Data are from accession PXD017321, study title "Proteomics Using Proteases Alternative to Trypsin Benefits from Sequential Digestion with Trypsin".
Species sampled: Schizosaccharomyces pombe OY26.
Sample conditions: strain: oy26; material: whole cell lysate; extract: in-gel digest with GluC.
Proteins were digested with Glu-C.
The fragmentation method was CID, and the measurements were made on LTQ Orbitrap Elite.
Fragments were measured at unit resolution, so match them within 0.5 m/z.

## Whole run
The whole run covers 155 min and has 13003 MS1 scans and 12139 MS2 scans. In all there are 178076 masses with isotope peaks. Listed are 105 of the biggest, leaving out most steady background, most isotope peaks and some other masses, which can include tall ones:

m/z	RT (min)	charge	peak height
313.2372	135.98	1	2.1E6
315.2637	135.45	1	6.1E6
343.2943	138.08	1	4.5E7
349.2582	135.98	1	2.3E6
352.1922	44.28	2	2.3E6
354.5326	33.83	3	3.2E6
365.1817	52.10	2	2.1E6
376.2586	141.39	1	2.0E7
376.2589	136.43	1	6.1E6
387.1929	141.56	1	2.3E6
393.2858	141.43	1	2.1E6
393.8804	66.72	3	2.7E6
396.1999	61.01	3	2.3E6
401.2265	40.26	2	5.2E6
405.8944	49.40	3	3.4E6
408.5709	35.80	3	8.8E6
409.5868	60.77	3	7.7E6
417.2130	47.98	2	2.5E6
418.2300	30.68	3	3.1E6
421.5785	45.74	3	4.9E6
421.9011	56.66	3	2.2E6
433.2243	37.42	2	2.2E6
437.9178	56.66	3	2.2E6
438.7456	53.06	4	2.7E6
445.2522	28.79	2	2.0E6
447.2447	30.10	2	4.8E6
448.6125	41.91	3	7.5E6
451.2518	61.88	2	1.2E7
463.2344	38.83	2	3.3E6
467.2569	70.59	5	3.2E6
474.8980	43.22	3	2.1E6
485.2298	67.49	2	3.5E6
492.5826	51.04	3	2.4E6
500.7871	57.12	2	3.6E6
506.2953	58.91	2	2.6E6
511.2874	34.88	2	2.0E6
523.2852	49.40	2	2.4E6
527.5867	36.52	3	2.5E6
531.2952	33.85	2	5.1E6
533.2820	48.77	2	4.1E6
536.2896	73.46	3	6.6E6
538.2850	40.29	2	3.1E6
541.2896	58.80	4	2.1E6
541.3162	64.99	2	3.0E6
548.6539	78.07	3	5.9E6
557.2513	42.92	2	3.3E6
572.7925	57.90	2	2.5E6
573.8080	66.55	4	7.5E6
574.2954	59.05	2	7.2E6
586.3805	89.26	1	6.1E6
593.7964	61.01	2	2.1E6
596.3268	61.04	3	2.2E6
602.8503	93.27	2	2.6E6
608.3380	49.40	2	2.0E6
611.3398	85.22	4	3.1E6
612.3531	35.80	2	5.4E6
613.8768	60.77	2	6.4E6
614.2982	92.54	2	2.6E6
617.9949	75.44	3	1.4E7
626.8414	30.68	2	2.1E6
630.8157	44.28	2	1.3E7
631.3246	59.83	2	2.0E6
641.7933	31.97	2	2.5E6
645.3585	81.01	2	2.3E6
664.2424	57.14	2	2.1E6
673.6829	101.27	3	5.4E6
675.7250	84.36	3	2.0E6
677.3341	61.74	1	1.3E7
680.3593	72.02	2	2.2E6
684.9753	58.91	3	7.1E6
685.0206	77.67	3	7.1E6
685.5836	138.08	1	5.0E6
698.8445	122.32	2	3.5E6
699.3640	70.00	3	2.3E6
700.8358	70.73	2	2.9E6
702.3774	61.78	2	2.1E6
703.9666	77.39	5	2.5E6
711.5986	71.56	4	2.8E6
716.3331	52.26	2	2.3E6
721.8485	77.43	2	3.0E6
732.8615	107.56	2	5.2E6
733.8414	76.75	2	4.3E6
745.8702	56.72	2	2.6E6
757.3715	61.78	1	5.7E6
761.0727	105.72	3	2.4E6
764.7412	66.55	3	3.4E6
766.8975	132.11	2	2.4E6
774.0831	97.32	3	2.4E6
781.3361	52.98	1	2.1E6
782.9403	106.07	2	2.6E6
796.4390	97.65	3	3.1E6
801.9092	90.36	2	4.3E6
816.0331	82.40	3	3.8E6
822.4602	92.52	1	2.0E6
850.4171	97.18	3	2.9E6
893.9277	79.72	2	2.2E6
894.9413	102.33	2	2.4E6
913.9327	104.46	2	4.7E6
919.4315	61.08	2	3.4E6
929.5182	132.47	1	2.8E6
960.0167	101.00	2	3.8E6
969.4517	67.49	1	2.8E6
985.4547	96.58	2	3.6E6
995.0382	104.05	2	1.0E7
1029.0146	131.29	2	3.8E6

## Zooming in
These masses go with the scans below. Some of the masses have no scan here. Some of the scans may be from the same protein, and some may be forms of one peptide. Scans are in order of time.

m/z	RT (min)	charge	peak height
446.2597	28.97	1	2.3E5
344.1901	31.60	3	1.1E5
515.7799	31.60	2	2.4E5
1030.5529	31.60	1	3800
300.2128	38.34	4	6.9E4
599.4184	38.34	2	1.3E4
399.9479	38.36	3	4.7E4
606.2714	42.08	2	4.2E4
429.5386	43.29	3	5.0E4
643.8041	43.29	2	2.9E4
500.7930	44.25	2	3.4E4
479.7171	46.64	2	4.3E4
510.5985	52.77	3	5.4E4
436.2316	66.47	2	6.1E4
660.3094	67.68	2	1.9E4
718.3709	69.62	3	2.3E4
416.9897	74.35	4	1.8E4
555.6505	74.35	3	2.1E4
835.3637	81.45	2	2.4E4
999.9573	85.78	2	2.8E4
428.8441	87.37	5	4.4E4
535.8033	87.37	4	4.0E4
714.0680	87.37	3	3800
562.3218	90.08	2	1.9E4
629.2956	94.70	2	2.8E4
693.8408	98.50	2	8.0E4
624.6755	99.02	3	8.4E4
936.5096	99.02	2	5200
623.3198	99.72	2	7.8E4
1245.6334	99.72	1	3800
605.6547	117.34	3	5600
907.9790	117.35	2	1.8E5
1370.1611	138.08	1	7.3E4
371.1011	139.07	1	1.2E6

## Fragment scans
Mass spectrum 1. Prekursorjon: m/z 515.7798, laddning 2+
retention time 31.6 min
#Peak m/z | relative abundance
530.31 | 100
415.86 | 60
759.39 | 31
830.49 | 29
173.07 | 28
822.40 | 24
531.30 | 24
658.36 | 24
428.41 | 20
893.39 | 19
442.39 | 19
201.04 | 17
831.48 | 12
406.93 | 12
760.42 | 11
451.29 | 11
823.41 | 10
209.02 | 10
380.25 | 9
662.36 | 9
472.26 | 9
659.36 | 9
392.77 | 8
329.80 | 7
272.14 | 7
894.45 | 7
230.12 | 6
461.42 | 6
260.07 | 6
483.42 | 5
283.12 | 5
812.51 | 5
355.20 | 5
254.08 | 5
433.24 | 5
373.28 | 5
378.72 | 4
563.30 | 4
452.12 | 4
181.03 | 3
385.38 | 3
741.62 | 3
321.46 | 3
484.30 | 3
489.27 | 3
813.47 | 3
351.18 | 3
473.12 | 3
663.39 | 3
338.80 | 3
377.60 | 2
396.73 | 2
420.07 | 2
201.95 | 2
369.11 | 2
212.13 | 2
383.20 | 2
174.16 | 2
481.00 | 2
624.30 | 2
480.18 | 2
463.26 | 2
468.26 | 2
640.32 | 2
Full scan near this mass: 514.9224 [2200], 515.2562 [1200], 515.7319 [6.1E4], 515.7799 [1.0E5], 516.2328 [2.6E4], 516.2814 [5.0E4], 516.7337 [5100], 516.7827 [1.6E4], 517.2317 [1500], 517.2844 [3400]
Interpreted peaks:
433.24,y3
530.31,y4
658.36,y5
329.80,y5++
759.39,y6
380.25,y6++
830.49,y7
415.86,y7++
472.26,y8++
201.04,b2
272.14,b3
373.28,b4
442.39,b8++
260.07,y2-NH3
640.32,y5-H2O
812.51,y7-H2O
406.93,y7-H2O++
254.08,b3-H2O
355.20,b4-H2O
483.42,b5-H2O
173.07,a2
531.30,y4 13C
659.36,y5 13C
760.42,y6 13C
831.48,y7 13C
Ranked matches:
1) SLATKPREE	0.99
From: Threonine--tRNA ligase, cytoplasmic (ths1, P87144)

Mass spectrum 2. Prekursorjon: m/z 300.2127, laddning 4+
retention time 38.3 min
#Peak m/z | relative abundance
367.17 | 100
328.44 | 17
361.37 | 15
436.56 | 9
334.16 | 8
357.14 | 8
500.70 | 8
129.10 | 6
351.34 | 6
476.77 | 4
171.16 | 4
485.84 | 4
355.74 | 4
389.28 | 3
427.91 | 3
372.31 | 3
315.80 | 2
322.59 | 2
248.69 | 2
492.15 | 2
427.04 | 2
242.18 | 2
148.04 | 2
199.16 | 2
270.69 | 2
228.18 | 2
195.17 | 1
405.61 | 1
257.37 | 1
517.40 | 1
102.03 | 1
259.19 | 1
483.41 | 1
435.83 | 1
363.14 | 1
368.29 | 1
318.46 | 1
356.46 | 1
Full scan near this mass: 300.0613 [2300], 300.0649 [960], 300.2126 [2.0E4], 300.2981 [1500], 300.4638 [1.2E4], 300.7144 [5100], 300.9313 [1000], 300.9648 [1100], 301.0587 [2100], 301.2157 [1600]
Interpreted peaks:
389.28,y3
315.80,y5++
436.56,y7++
500.70,y8++
334.16,y8+++
367.17,y9+++
171.16,a2
361.37,y9-H2O+++ or y9-NH3+++
Ranked matches:
1) VVKKLLKLKE	0.99
From: Threonine--tRNA ligase, cytoplasmic (ths1, P87144)

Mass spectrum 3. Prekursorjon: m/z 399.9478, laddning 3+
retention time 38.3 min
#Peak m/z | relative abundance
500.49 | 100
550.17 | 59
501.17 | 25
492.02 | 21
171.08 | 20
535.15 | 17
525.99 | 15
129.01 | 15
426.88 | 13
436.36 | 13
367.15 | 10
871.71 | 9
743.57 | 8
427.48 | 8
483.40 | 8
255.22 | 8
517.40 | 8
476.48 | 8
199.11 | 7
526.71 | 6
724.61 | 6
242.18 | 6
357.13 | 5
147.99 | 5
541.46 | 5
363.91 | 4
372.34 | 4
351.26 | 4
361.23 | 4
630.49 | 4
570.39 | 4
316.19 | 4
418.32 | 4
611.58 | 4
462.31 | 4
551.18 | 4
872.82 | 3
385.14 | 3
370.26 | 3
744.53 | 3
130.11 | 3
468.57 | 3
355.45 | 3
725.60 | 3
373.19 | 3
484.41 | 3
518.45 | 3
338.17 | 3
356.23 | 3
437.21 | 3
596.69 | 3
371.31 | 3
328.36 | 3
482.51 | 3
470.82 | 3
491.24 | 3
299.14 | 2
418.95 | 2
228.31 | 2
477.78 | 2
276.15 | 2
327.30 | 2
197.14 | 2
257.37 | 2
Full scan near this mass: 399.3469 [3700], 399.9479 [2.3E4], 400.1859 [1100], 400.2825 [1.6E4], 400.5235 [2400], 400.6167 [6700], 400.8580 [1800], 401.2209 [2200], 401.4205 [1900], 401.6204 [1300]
Same neutral mass as scan 2, at another charge and at about the same time. Recurring here: that scan's y7++, y8++ and y9+++.
Interpreted peaks:
147.99,y1
517.40,y4
630.49,y5
743.57,y6
871.71,y7
436.36,y7++
500.49,y8++
550.17,y9++
367.15,y9+++
199.11,b2
327.30,b3
525.99,b9++
171.08,a2
427.48,y7-H2O++ or a4
518.45,y4 13C
744.53,y6 13C
872.82,y7 13C
Ranked matches:
1) VVKKLLKLKE	0.99
From: Threonine--tRNA ligase, cytoplasmic (ths1, P87144)

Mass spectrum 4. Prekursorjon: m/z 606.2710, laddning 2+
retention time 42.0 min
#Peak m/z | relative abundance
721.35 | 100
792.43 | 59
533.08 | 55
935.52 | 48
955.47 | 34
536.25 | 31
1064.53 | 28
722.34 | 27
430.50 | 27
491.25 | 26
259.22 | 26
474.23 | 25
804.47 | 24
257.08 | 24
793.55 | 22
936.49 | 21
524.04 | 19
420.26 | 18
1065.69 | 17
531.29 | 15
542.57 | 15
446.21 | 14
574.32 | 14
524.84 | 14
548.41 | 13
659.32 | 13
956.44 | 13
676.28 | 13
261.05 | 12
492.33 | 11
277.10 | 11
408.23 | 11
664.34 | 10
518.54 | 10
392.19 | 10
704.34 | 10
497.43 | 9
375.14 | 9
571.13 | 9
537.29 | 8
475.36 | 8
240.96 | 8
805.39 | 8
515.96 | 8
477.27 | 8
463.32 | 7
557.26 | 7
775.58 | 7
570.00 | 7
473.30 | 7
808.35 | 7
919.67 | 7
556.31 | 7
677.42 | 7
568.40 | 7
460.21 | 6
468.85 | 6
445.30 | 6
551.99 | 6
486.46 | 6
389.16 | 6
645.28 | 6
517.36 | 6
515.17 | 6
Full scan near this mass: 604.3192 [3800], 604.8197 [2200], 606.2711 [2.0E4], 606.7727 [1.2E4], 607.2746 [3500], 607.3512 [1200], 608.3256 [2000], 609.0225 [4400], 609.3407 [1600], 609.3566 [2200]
Interpreted peaks:
277.10,y2
408.23,y3
536.25,y4
664.34,y5
721.35,y6
792.43,y7
955.47,y8
542.57,y9++
257.08,b3
420.26,b4
491.25,b5
548.41,b6
676.28,b7
804.47,b8
935.52,b9
1064.53,b10
533.08,b10++
704.34,y6-NH3
473.30,b5-H2O
474.23,b5-NH3
531.29,b6-NH3
659.32,b7-NH3
392.19,a4
463.32,a5
475.36,b5-NH3 13C
492.33,b5 13C
537.29,y4 13C
677.42,b7 13C
722.34,y6 13C
793.55,y7 13C
805.39,b8 13C
936.49,b9 13C
956.44,y8 13C
1065.69,b10 13C
Ranked matches:
1) AGQYAGQKMEE	0.99
From: Stress response protein ish1 (ish1, Q9Y7X6)

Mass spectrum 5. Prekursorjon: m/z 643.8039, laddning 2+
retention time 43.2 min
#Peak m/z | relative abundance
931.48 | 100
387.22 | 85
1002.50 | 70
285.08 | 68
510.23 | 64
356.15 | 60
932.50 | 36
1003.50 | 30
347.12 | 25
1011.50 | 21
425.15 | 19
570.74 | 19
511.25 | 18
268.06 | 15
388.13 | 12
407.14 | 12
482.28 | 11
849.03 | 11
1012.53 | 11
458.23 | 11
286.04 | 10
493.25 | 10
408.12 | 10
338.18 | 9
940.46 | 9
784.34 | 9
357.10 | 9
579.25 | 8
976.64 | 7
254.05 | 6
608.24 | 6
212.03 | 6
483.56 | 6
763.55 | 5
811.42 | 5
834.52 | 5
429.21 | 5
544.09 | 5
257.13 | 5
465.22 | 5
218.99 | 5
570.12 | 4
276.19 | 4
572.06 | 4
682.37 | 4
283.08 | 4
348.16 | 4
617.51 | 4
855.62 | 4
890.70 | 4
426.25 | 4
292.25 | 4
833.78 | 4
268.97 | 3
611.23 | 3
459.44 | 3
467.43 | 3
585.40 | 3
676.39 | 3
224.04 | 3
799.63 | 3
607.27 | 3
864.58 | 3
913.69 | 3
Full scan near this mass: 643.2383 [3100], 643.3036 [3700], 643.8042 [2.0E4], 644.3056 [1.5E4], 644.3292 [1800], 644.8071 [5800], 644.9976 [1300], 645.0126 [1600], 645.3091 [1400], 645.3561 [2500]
Interpreted peaks:
276.19,y2
347.12,y3
676.39,y6
834.52,y8
931.48,y9
1002.50,y10
285.08,b2
356.15,b3
611.23,b6
682.37,b7
811.42,b8
940.46,b9
1011.50,b10
458.23,y4-H2O
338.18,b3-H2O
257.13,a2
357.10,b3 13C
932.50,y9 13C
1003.50,y10 13C
1012.53,b10 13C
Ranked matches:
1) FHAPASAEEAKE	0.99
From: Threonine--tRNA ligase, cytoplasmic (ths1, P87144)

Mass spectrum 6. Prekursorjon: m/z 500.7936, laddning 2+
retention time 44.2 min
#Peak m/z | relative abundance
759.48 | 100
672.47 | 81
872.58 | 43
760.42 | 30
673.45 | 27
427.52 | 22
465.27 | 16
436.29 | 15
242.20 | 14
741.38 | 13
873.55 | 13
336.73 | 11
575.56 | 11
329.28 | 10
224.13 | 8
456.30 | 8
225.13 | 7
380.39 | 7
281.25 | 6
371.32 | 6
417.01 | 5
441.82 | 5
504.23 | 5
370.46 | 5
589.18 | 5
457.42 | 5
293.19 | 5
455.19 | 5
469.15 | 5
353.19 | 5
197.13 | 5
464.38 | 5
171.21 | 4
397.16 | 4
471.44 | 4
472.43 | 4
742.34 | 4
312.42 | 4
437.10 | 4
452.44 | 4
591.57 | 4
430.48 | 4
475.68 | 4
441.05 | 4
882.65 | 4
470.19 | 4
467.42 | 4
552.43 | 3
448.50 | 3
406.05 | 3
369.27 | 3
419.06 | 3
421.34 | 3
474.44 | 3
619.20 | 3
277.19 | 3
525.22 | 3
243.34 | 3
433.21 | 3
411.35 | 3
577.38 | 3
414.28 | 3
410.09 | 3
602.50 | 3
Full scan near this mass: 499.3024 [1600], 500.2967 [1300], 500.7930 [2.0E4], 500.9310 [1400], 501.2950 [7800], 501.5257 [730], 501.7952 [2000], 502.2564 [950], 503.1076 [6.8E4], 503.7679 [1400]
Interpreted peaks:
575.56,y5
672.47,y6
336.73,y6++
759.48,y7
872.58,y8
242.20,b2
329.28,b3
427.52,b8++
741.38,y7-H2O
224.13,b2-H2O
673.45,y6 13C
760.42,y7 13C
873.55,y8 13C
Ranked matches:
1) KLSPASLRE	0.98
From: Stress response protein ish1 (ish1, Q9Y7X6)

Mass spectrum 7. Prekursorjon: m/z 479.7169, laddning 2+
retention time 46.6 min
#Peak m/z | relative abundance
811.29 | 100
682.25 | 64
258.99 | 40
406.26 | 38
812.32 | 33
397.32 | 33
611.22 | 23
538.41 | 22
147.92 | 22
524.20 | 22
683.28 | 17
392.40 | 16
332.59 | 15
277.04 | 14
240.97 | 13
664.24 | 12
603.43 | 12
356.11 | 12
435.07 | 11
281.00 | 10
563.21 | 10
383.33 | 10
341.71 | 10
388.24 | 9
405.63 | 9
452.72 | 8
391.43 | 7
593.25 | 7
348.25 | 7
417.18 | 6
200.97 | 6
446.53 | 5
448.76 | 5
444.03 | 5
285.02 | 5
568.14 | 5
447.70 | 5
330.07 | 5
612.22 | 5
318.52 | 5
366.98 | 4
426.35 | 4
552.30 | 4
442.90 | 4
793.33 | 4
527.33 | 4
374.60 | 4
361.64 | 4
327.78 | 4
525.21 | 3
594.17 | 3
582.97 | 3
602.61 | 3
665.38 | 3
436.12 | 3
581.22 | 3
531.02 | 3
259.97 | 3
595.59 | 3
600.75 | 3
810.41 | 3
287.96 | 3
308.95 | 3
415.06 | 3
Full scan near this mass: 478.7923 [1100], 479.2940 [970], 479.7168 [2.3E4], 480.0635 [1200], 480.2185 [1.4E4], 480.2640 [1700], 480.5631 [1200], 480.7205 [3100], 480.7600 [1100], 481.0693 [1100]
Compared with scan 5, this peptide measures about 328.17 Da lighter. Shared peaks include that scan's b2, b3, b6 and b7.
Interpreted peaks:
147.92,y1
277.04,y2
435.07,y4
811.29,y8
285.02,b2
356.11,b3
524.20,b5
611.22,b6
682.25,b7
341.71,b7++
258.99,y2-H2O
330.07,y3-H2O
417.18,y4-H2O
593.25,b6-H2O
664.24,b7-H2O
397.32,y8-H2O++ or b8-H2O++
406.26,y8++ or b8++
436.12,y4 13C
525.21,b5 13C
594.17,b6-H2O 13C
612.22,b6 13C
665.38,b7-H2O 13C
683.28,b7 13C
812.32,y8 13C
Ranked matches:
1) FHAPASAEE	0.98
From: Threonine--tRNA ligase, cytoplasmic (ths1, P87144)

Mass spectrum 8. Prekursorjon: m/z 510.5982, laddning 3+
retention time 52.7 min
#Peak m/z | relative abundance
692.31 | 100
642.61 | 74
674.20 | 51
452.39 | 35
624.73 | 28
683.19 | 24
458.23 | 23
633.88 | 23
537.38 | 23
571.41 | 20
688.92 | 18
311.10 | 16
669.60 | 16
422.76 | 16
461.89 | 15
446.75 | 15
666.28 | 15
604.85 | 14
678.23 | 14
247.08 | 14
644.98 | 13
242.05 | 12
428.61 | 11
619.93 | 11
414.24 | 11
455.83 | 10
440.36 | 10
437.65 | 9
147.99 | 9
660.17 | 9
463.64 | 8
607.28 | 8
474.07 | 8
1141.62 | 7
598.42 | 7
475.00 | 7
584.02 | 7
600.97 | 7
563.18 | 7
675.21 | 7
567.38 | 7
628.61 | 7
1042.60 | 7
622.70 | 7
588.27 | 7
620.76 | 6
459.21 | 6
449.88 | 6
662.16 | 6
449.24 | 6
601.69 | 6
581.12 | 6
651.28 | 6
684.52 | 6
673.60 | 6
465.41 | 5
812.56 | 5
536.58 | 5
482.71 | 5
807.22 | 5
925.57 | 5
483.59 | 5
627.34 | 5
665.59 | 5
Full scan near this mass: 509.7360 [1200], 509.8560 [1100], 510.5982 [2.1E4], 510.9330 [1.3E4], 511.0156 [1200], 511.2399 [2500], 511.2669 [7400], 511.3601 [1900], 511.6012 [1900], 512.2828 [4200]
Interpreted peaks: -
Ranked matches: not identified

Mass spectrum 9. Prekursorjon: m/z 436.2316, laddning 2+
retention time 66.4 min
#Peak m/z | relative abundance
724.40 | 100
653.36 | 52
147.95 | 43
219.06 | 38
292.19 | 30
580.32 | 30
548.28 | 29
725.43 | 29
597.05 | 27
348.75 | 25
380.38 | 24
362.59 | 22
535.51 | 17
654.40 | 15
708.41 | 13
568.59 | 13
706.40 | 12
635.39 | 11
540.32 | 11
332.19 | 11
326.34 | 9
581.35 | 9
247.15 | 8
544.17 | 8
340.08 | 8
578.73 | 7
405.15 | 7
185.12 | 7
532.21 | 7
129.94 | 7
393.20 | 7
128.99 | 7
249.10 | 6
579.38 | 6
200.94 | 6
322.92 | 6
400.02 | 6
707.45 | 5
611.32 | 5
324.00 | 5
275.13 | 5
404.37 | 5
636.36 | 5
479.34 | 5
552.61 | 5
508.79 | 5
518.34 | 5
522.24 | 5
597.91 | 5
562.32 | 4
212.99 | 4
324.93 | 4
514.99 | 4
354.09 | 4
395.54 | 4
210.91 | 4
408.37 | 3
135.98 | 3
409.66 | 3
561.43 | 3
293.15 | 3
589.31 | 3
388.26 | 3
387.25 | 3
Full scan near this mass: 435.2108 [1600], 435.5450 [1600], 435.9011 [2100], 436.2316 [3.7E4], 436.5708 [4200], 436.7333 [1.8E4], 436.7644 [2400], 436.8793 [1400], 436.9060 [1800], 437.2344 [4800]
Interpreted peaks:
147.95,y1
219.06,y2
332.19,y3
479.34,y4
580.32,y5
708.41,y6
292.19,b2
393.20,b3
540.32,b4
653.36,b5
724.40,b6
562.32,y5-H2O
275.13,b2-NH3
522.24,b4-H2O
635.39,b5-H2O
706.40,b6-H2O
581.35,y5 13C
654.40,b5 13C
725.43,b6 13C
Ranked matches:
1) YKTFLAE	0.99
From: Threonine--tRNA ligase, cytoplasmic (ths1, P87144)

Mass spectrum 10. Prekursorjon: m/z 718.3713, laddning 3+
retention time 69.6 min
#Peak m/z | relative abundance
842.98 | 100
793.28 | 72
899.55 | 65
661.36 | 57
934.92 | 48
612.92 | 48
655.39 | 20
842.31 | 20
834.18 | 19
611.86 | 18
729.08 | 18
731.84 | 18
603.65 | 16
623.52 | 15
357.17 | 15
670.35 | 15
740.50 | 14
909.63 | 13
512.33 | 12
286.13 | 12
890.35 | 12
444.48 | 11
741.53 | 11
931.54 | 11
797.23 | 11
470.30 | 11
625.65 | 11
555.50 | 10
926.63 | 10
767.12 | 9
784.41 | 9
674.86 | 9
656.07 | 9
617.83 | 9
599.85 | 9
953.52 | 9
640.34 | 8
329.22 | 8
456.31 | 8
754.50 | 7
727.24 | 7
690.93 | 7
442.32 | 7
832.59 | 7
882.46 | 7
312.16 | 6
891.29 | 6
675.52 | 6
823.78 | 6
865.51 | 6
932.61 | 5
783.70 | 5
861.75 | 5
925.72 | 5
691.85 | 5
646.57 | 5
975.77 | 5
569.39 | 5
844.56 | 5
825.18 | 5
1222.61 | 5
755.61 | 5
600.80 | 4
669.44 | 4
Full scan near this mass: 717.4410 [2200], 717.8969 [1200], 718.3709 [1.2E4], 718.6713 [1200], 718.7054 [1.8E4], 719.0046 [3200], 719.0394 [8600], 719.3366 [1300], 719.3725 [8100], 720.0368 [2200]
Interpreted peaks: -
Ranked matches: unknown

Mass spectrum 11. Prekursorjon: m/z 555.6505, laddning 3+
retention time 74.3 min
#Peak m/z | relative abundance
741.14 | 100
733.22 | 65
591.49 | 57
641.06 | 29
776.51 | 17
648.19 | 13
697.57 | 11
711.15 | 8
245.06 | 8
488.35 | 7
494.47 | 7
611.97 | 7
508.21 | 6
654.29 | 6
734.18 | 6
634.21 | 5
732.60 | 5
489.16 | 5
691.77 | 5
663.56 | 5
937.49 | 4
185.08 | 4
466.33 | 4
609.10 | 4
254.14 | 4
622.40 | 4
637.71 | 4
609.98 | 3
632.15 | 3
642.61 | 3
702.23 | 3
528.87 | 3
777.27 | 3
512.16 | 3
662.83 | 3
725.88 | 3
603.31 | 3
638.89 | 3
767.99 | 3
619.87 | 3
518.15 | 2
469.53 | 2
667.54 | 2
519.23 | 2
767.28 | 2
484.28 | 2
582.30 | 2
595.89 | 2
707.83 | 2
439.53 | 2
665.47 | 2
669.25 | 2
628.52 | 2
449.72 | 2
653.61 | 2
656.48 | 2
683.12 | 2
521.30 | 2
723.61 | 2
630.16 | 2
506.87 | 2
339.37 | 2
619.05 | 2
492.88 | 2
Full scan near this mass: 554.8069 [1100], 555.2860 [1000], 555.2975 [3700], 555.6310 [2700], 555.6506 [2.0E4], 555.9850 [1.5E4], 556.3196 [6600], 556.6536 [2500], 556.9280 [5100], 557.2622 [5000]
Interpreted peaks:
245.06,y2
449.72,y7++
591.49,y10++
641.06,y11++
697.57,y12++
741.14,y13++
776.51,y14++
185.08,b2
484.28,b5
254.14,b3-H2O
466.33,b5-H2O
Ranked matches:
1) LASLVPADKFKLHPE	0.99
From: Sulfide:quinone oxidoreductase, mitochondrial (hmt2, O94284)

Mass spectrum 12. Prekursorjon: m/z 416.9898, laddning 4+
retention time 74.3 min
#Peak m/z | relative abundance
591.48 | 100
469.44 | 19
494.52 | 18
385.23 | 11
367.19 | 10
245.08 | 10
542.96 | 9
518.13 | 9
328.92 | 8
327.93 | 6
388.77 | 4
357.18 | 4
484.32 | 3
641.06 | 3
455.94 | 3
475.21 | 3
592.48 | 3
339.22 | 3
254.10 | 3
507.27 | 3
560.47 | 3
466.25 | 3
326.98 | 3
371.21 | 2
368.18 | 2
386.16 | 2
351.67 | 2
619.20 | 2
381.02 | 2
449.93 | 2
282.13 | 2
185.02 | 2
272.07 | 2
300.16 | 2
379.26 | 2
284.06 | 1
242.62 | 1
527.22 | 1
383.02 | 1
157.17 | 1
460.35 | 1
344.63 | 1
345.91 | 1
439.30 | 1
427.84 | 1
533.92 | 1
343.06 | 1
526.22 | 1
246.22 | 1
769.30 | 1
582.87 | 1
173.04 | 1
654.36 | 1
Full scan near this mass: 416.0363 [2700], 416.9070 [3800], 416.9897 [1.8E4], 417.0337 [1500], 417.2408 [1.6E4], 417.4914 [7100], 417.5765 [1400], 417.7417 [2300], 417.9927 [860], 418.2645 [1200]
Same neutral mass as scan 11, in a different charge state and at about the same time. Recurring here: that scan's b5, y2, y10++ and y11++.
Interpreted peaks:
245.08,y2
507.27,y8++
542.96,y9++
591.48,y10++
641.06,y11++
494.52,y13+++
518.13,y14+++
385.23,b4
484.32,b5
326.98,b7++
254.10,b3-H2O
367.19,b4-H2O
466.25,b5-H2O
368.18,b4-H2O 13C
386.16,b4 13C
Ranked matches:
1) LASLVPADKFKLHPE	0.99
From: Sulfide:quinone oxidoreductase, mitochondrial (hmt2, O94284)

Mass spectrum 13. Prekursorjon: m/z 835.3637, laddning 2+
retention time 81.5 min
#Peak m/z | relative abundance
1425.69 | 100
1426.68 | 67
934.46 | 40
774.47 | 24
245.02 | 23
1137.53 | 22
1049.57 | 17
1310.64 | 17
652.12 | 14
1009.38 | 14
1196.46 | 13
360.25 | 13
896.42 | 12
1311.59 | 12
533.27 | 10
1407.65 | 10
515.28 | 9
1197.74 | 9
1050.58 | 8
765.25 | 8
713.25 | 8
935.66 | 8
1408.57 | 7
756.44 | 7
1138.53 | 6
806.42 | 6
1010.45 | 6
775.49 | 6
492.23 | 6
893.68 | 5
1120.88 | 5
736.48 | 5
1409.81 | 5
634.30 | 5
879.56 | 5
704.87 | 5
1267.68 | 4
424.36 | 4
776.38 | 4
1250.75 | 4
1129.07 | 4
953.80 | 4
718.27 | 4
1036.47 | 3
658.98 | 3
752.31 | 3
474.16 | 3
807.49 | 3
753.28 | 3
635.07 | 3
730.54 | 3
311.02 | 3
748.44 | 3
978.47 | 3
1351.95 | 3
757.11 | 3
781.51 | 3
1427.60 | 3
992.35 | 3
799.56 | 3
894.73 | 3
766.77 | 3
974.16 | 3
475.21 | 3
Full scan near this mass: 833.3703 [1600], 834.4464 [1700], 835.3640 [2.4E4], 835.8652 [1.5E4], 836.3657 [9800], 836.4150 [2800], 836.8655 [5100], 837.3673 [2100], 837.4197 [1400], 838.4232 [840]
Interpreted peaks:
245.02,y2
360.25,y3
474.16,y4
896.42,y7
1009.38,y8
1137.53,y9
1250.75,y10
533.27,b5
774.47,b7
934.46,b8
1049.57,b9
1196.46,b10
1310.64,b11
1425.69,b12
713.25,b12++
718.27,y6-H2O
992.35,y8-NH3
515.28,b5-H2O
1407.65,b12-H2O
775.49,b7 13C
935.66,b8 13C
1010.45,y8 13C
1050.58,b9 13C
1138.53,y9 13C
1311.59,b11 13C
1426.68,b12 13C
Ranked matches:
1) ASC[Carbamidomethyl]TLKLC[Carbamidomethyl]DFNDPE	0.99
From: Threonine--tRNA ligase, cytoplasmic (ths1, P87144)

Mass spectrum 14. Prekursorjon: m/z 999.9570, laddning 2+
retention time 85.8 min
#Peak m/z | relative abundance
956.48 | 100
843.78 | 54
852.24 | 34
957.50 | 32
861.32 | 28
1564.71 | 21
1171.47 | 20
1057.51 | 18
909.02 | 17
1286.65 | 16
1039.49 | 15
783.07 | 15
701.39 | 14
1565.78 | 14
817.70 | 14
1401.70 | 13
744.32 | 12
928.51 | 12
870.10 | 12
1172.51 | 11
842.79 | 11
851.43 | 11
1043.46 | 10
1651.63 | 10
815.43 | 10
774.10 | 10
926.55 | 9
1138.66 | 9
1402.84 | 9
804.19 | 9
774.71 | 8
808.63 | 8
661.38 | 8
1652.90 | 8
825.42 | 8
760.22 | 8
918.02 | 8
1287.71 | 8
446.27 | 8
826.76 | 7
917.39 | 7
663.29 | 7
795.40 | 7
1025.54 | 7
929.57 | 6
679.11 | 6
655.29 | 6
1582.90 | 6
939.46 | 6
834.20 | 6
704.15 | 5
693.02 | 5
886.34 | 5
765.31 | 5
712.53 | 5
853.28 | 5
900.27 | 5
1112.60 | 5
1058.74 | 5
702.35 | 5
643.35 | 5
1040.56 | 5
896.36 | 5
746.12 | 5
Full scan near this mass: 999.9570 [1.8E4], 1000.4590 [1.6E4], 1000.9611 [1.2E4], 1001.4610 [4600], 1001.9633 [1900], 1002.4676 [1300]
Interpreted peaks:
1043.46,y9
744.32,b7
956.48,b9
1057.51,b10
1171.47,b11
1286.65,b12
1401.70,b13
701.39,b13++
1564.71,b14
1651.63,b15
870.10,b16++
926.55,b17++
1025.54,y9-H2O
825.42,b8-H2O
939.46,b9-NH3
1039.49,b10-H2O
815.43,a8
928.51,a9
783.07,b14++ or y14-H2O++
957.50,b9 13C
1172.51,b11 13C
1287.71,b12 13C
1402.84,b13 13C
1565.78,b14 13C
Ranked matches:
1) MGIDNGRVITNDDYSSIE	0.99
From: Threonine--tRNA ligase, cytoplasmic (ths1, P87144)

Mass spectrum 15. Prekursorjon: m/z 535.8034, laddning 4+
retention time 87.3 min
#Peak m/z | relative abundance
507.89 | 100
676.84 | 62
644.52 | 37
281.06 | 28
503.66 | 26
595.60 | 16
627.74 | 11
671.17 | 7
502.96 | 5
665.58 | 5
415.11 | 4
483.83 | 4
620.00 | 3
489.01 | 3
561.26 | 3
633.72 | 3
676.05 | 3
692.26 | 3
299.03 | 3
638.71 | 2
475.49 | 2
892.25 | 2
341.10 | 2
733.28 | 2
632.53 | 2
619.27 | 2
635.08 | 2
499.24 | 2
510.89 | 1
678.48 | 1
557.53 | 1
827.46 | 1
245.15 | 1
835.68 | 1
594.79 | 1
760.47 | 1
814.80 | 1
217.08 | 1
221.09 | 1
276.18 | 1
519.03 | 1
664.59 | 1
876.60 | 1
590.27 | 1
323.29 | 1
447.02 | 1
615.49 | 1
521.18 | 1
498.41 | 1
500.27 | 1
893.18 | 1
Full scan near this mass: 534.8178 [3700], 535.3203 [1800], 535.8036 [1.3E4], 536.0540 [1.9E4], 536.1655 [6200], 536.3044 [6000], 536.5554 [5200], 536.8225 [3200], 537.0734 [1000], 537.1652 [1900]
Interpreted peaks:
644.52,y15+++
676.84,y16+++
503.66,b8++
561.26,b9++
Ranked matches:
1) IPFIQHRLDLFDKLQKE	0.99
From: Threonine--tRNA ligase, cytoplasmic (ths1, P87144)

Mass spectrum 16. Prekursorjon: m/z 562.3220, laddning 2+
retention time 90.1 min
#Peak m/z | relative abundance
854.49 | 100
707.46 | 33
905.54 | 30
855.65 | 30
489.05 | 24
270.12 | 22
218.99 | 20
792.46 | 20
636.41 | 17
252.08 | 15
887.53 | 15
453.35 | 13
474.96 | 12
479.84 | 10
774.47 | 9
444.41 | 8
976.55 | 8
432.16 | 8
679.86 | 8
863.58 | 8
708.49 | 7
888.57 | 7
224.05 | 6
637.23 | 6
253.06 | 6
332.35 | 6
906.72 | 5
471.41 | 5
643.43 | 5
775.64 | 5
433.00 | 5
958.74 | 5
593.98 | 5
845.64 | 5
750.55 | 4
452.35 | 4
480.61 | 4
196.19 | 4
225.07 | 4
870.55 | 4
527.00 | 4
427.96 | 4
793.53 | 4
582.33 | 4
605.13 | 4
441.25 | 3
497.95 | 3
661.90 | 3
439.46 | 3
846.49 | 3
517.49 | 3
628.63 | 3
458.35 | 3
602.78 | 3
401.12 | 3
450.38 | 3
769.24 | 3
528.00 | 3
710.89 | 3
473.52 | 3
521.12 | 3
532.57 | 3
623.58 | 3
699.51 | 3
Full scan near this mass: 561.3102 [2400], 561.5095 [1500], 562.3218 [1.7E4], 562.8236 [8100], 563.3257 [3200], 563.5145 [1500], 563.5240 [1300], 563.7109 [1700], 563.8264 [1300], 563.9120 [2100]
Interpreted peaks: -
Ranked matches: no confident match

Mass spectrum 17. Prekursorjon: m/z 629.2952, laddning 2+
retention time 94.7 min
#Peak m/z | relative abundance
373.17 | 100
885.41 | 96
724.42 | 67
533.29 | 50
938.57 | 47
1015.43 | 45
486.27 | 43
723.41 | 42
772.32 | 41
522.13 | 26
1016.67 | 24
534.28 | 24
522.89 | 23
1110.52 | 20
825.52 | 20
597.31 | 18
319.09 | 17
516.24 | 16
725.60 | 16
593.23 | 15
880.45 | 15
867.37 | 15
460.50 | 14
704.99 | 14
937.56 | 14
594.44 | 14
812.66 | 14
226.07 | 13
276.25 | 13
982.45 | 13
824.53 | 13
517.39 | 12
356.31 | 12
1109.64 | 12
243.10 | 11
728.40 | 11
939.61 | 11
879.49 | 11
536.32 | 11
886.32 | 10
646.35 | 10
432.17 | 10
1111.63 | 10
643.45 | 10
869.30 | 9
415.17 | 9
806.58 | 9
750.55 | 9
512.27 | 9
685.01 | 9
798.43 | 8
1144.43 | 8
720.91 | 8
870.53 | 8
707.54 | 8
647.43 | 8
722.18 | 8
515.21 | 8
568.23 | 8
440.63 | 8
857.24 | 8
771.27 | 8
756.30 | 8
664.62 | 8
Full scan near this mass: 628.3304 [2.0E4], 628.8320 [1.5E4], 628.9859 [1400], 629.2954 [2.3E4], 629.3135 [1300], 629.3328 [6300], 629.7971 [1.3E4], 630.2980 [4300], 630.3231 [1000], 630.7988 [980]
Interpreted peaks:
276.25,y2
536.32,y4
798.43,y6
1015.43,y8
1144.43,y9
243.10,b2
722.18,b6
869.30,b7
982.45,b8
1110.52,b9
432.17,a4
1111.63,b9 13C
Ranked matches:
1) IEGC[Carbamidomethyl]FDFLKE	0.90
From: Threonine--tRNA ligase, cytoplasmic (ths1, P87144)

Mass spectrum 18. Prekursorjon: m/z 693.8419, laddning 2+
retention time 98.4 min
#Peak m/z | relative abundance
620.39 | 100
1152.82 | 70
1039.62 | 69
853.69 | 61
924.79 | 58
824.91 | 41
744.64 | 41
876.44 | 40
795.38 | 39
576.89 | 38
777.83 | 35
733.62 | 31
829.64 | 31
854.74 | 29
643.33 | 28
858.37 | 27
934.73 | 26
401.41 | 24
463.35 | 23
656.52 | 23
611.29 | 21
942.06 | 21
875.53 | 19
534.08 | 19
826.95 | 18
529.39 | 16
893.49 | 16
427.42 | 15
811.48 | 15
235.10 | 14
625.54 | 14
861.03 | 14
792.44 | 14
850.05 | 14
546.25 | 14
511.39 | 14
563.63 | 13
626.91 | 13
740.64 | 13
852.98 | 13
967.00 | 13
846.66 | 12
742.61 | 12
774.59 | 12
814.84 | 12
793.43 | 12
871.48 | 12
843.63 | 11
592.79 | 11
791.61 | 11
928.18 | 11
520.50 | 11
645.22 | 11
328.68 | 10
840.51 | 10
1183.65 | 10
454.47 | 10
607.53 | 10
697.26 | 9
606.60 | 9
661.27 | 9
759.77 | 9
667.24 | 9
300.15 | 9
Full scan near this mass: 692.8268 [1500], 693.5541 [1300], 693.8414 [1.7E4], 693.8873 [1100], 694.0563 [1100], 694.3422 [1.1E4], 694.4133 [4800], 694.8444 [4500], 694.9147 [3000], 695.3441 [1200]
Interpreted peaks:
235.10,y2
463.35,y4
744.64,y7
300.15,b3
401.41,b4
529.39,b5
643.33,b6
740.64,b7
853.69,b8
924.79,b9
1039.62,b10
1152.82,b11
576.89,b11++
620.39,b12++
511.39,b5-H2O
625.54,b6-H2O
854.74,b8 13C
Ranked matches:
1) [Acetyl]-ADATKNPIADLSE	0.99
From: Mitochondrial import inner membrane translocase subunit tim8 (tim8, Q09783)

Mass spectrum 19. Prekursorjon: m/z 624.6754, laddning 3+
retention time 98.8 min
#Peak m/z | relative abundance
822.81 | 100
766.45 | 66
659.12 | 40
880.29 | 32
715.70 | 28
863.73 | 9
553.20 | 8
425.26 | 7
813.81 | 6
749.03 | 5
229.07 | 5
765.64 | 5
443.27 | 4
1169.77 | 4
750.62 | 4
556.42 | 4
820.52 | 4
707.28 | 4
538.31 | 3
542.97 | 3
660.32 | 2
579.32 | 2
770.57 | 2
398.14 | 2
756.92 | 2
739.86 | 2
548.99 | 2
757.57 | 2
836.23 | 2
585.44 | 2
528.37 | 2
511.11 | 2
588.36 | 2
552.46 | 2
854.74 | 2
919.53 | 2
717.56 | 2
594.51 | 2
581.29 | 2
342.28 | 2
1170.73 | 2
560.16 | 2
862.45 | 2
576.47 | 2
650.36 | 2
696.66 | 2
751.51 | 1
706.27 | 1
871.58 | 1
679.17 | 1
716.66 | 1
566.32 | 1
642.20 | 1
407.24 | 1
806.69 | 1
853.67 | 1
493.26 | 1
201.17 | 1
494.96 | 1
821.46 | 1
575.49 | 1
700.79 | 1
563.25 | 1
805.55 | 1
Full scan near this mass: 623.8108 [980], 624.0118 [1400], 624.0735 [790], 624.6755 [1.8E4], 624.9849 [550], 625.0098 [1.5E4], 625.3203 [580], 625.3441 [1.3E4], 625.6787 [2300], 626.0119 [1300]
Interpreted peaks:
579.32,y5
707.28,y6
820.52,y7
919.53,y8
553.20,y10++
659.12,y12++
715.70,y13++
822.81,y15++
880.29,y16++
229.07,b2
443.27,b4
556.42,b5
756.92,y14-H2O++
425.26,b4-H2O
538.31,b5-H2O
528.37,a5
821.46,y7 13C
Ranked matches:
1) IDITLPDGKVIKGTSWE	0.99
From: Threonine--tRNA ligase, cytoplasmic (ths1, P87144)

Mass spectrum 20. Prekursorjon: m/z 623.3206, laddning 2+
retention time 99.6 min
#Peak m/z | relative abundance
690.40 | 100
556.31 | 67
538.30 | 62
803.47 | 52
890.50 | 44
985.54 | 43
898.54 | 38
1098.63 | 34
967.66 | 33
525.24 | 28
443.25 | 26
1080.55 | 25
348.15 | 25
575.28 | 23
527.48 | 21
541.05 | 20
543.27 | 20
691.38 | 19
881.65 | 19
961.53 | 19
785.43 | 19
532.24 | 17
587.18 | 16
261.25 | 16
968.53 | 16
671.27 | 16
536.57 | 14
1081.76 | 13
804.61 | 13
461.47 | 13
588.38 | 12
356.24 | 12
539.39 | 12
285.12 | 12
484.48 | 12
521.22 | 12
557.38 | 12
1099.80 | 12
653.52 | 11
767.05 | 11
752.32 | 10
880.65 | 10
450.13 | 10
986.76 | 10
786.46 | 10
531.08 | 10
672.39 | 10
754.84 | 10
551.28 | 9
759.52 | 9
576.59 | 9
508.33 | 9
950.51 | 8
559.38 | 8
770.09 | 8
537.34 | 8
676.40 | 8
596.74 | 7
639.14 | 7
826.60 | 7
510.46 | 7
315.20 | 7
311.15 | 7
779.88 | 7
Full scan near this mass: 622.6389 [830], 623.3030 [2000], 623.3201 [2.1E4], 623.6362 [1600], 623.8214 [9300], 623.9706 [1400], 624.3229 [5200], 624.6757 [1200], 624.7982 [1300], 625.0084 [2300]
Interpreted peaks:
261.25,y2
348.15,y3
575.28,y5
690.40,y6
803.47,y7
890.50,y8
961.53,y9
285.12,b3
356.24,b4
443.25,b5
556.31,b6
671.27,b7
785.43,b8
898.54,b9
985.54,b10
1098.63,b11
538.30,b6-H2O
1080.55,b11-H2O
539.39,b6-H2O 13C
691.38,y6 13C
804.61,y7 13C
1099.80,b11 13C
Ranked matches:
1) GVQASLDNLSLE	0.99
From: Threonine--tRNA ligase, cytoplasmic (ths1, P87144)

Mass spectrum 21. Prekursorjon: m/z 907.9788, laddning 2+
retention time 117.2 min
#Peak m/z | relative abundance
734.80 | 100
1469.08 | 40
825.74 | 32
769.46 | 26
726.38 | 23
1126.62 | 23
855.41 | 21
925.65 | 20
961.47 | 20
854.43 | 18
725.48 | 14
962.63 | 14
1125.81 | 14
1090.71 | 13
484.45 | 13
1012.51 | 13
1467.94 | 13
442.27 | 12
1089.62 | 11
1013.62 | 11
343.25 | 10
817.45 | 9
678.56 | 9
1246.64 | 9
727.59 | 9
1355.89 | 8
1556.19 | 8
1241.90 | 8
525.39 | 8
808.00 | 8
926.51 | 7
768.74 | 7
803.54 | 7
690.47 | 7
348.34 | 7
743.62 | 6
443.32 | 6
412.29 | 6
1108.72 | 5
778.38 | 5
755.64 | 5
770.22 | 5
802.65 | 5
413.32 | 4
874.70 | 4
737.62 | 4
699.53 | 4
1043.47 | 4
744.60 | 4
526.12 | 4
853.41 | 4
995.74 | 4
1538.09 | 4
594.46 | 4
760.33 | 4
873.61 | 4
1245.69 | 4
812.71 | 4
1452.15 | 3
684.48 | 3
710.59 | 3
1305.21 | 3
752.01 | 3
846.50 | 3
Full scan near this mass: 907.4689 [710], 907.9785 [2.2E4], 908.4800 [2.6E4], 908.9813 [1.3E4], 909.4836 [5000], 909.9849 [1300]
Against scan 20, this peptide measures about 569.32 Da heavier. Recurring here: scan 20's y3, y6, y7 and y9. Shifted by that mass: scan 20's b3 to 854.43 (b9 here), b4 to 925.65 (b10 here), b5 to 1012.51 (b11 here), b6 to 1125.81 (b12 here), b9 to 1467.94 (b15 here).
Interpreted peaks:
348.34,y3
690.47,y6
803.54,y7
961.47,y9
1089.62,y10
1245.69,y12
808.00,y16++
343.25,b4
442.27,b5
726.38,b8
854.43,b9
925.65,b10
1012.51,b11
1125.81,b12
1467.94,b15
734.80,b15++
873.61,y8-NH3
1355.89,y13-H2O
1108.72,b12-NH3
825.74,b17-H2O++
926.51,b10 13C
962.63,y9 13C
1013.62,b11 13C
Ranked matches:
1) [Acetyl]-SAAAVKGVQASLDNLSLE	0.99
From: Threonine--tRNA ligase, cytoplasmic (ths1, P87144)

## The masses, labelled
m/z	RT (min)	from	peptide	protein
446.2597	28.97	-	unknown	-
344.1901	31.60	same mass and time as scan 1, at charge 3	SLATKPREE	ths1
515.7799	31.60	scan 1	SLATKPREE	ths1
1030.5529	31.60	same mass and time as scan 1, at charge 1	SLATKPREE	ths1
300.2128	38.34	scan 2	VVKKLLKLKE	ths1
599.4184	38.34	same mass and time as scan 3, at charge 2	VVKKLLKLKE	ths1
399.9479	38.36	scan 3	VVKKLLKLKE	ths1
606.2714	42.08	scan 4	AGQYAGQKMEE	ish1
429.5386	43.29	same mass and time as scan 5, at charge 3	FHAPASAEEAKE	ths1
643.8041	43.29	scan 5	FHAPASAEEAKE	ths1
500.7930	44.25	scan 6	KLSPASLRE	ish1
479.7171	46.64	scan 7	FHAPASAEE	ths1
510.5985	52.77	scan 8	unknown	-
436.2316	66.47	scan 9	YKTFLAE	ths1
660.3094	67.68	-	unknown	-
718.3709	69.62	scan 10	unknown	-
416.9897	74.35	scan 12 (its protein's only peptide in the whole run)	LASLVPADKFKLHPE	hmt2 (rests on one peptide)
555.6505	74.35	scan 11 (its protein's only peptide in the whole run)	LASLVPADKFKLHPE	hmt2 (rests on one peptide)
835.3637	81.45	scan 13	ASC[Carbamidomethyl]TLKLC[Carbamidomethyl]DFNDPE	ths1
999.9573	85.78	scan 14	MGIDNGRVITNDDYSSIE	ths1
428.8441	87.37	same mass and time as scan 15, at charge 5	IPFIQHRLDLFDKLQKE	ths1
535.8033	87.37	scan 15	IPFIQHRLDLFDKLQKE	ths1
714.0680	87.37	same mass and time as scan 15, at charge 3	IPFIQHRLDLFDKLQKE	ths1
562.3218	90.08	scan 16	unknown	-
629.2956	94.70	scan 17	IEGC[Carbamidomethyl]FDFLKE	ths1
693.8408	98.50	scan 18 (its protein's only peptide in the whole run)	[Acetyl]-ADATKNPIADLSE	tim8 (rests on one peptide)
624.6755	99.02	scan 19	IDITLPDGKVIKGTSWE	ths1
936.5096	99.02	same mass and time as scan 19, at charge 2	IDITLPDGKVIKGTSWE	ths1
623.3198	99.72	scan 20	GVQASLDNLSLE	ths1
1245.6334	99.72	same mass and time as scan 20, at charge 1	GVQASLDNLSLE	ths1
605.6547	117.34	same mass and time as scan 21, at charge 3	[Acetyl]-SAAAVKGVQASLDNLSLE	ths1
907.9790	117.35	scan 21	[Acetyl]-SAAAVKGVQASLDNLSLE	ths1
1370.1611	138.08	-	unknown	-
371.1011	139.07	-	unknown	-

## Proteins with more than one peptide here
- Scans 1, 2, 3, 5, 7, 9, 13, 14, 15, 17, 19, 20 and 21: 12 peptides of Threonine--tRNA ligase, cytoplasmic (ths1, P87144). These scans cover residues 2-36, 40-65, 101-114, 153-170, 279-285, 444-453, 544-555 and 686-695 of its 703 residues.
- Scans 4 and 6: 2 peptides of Stress response protein ish1 (ish1, Q9Y7X6). These scans cover residues 158-166 and 271-281 of its 684 residues.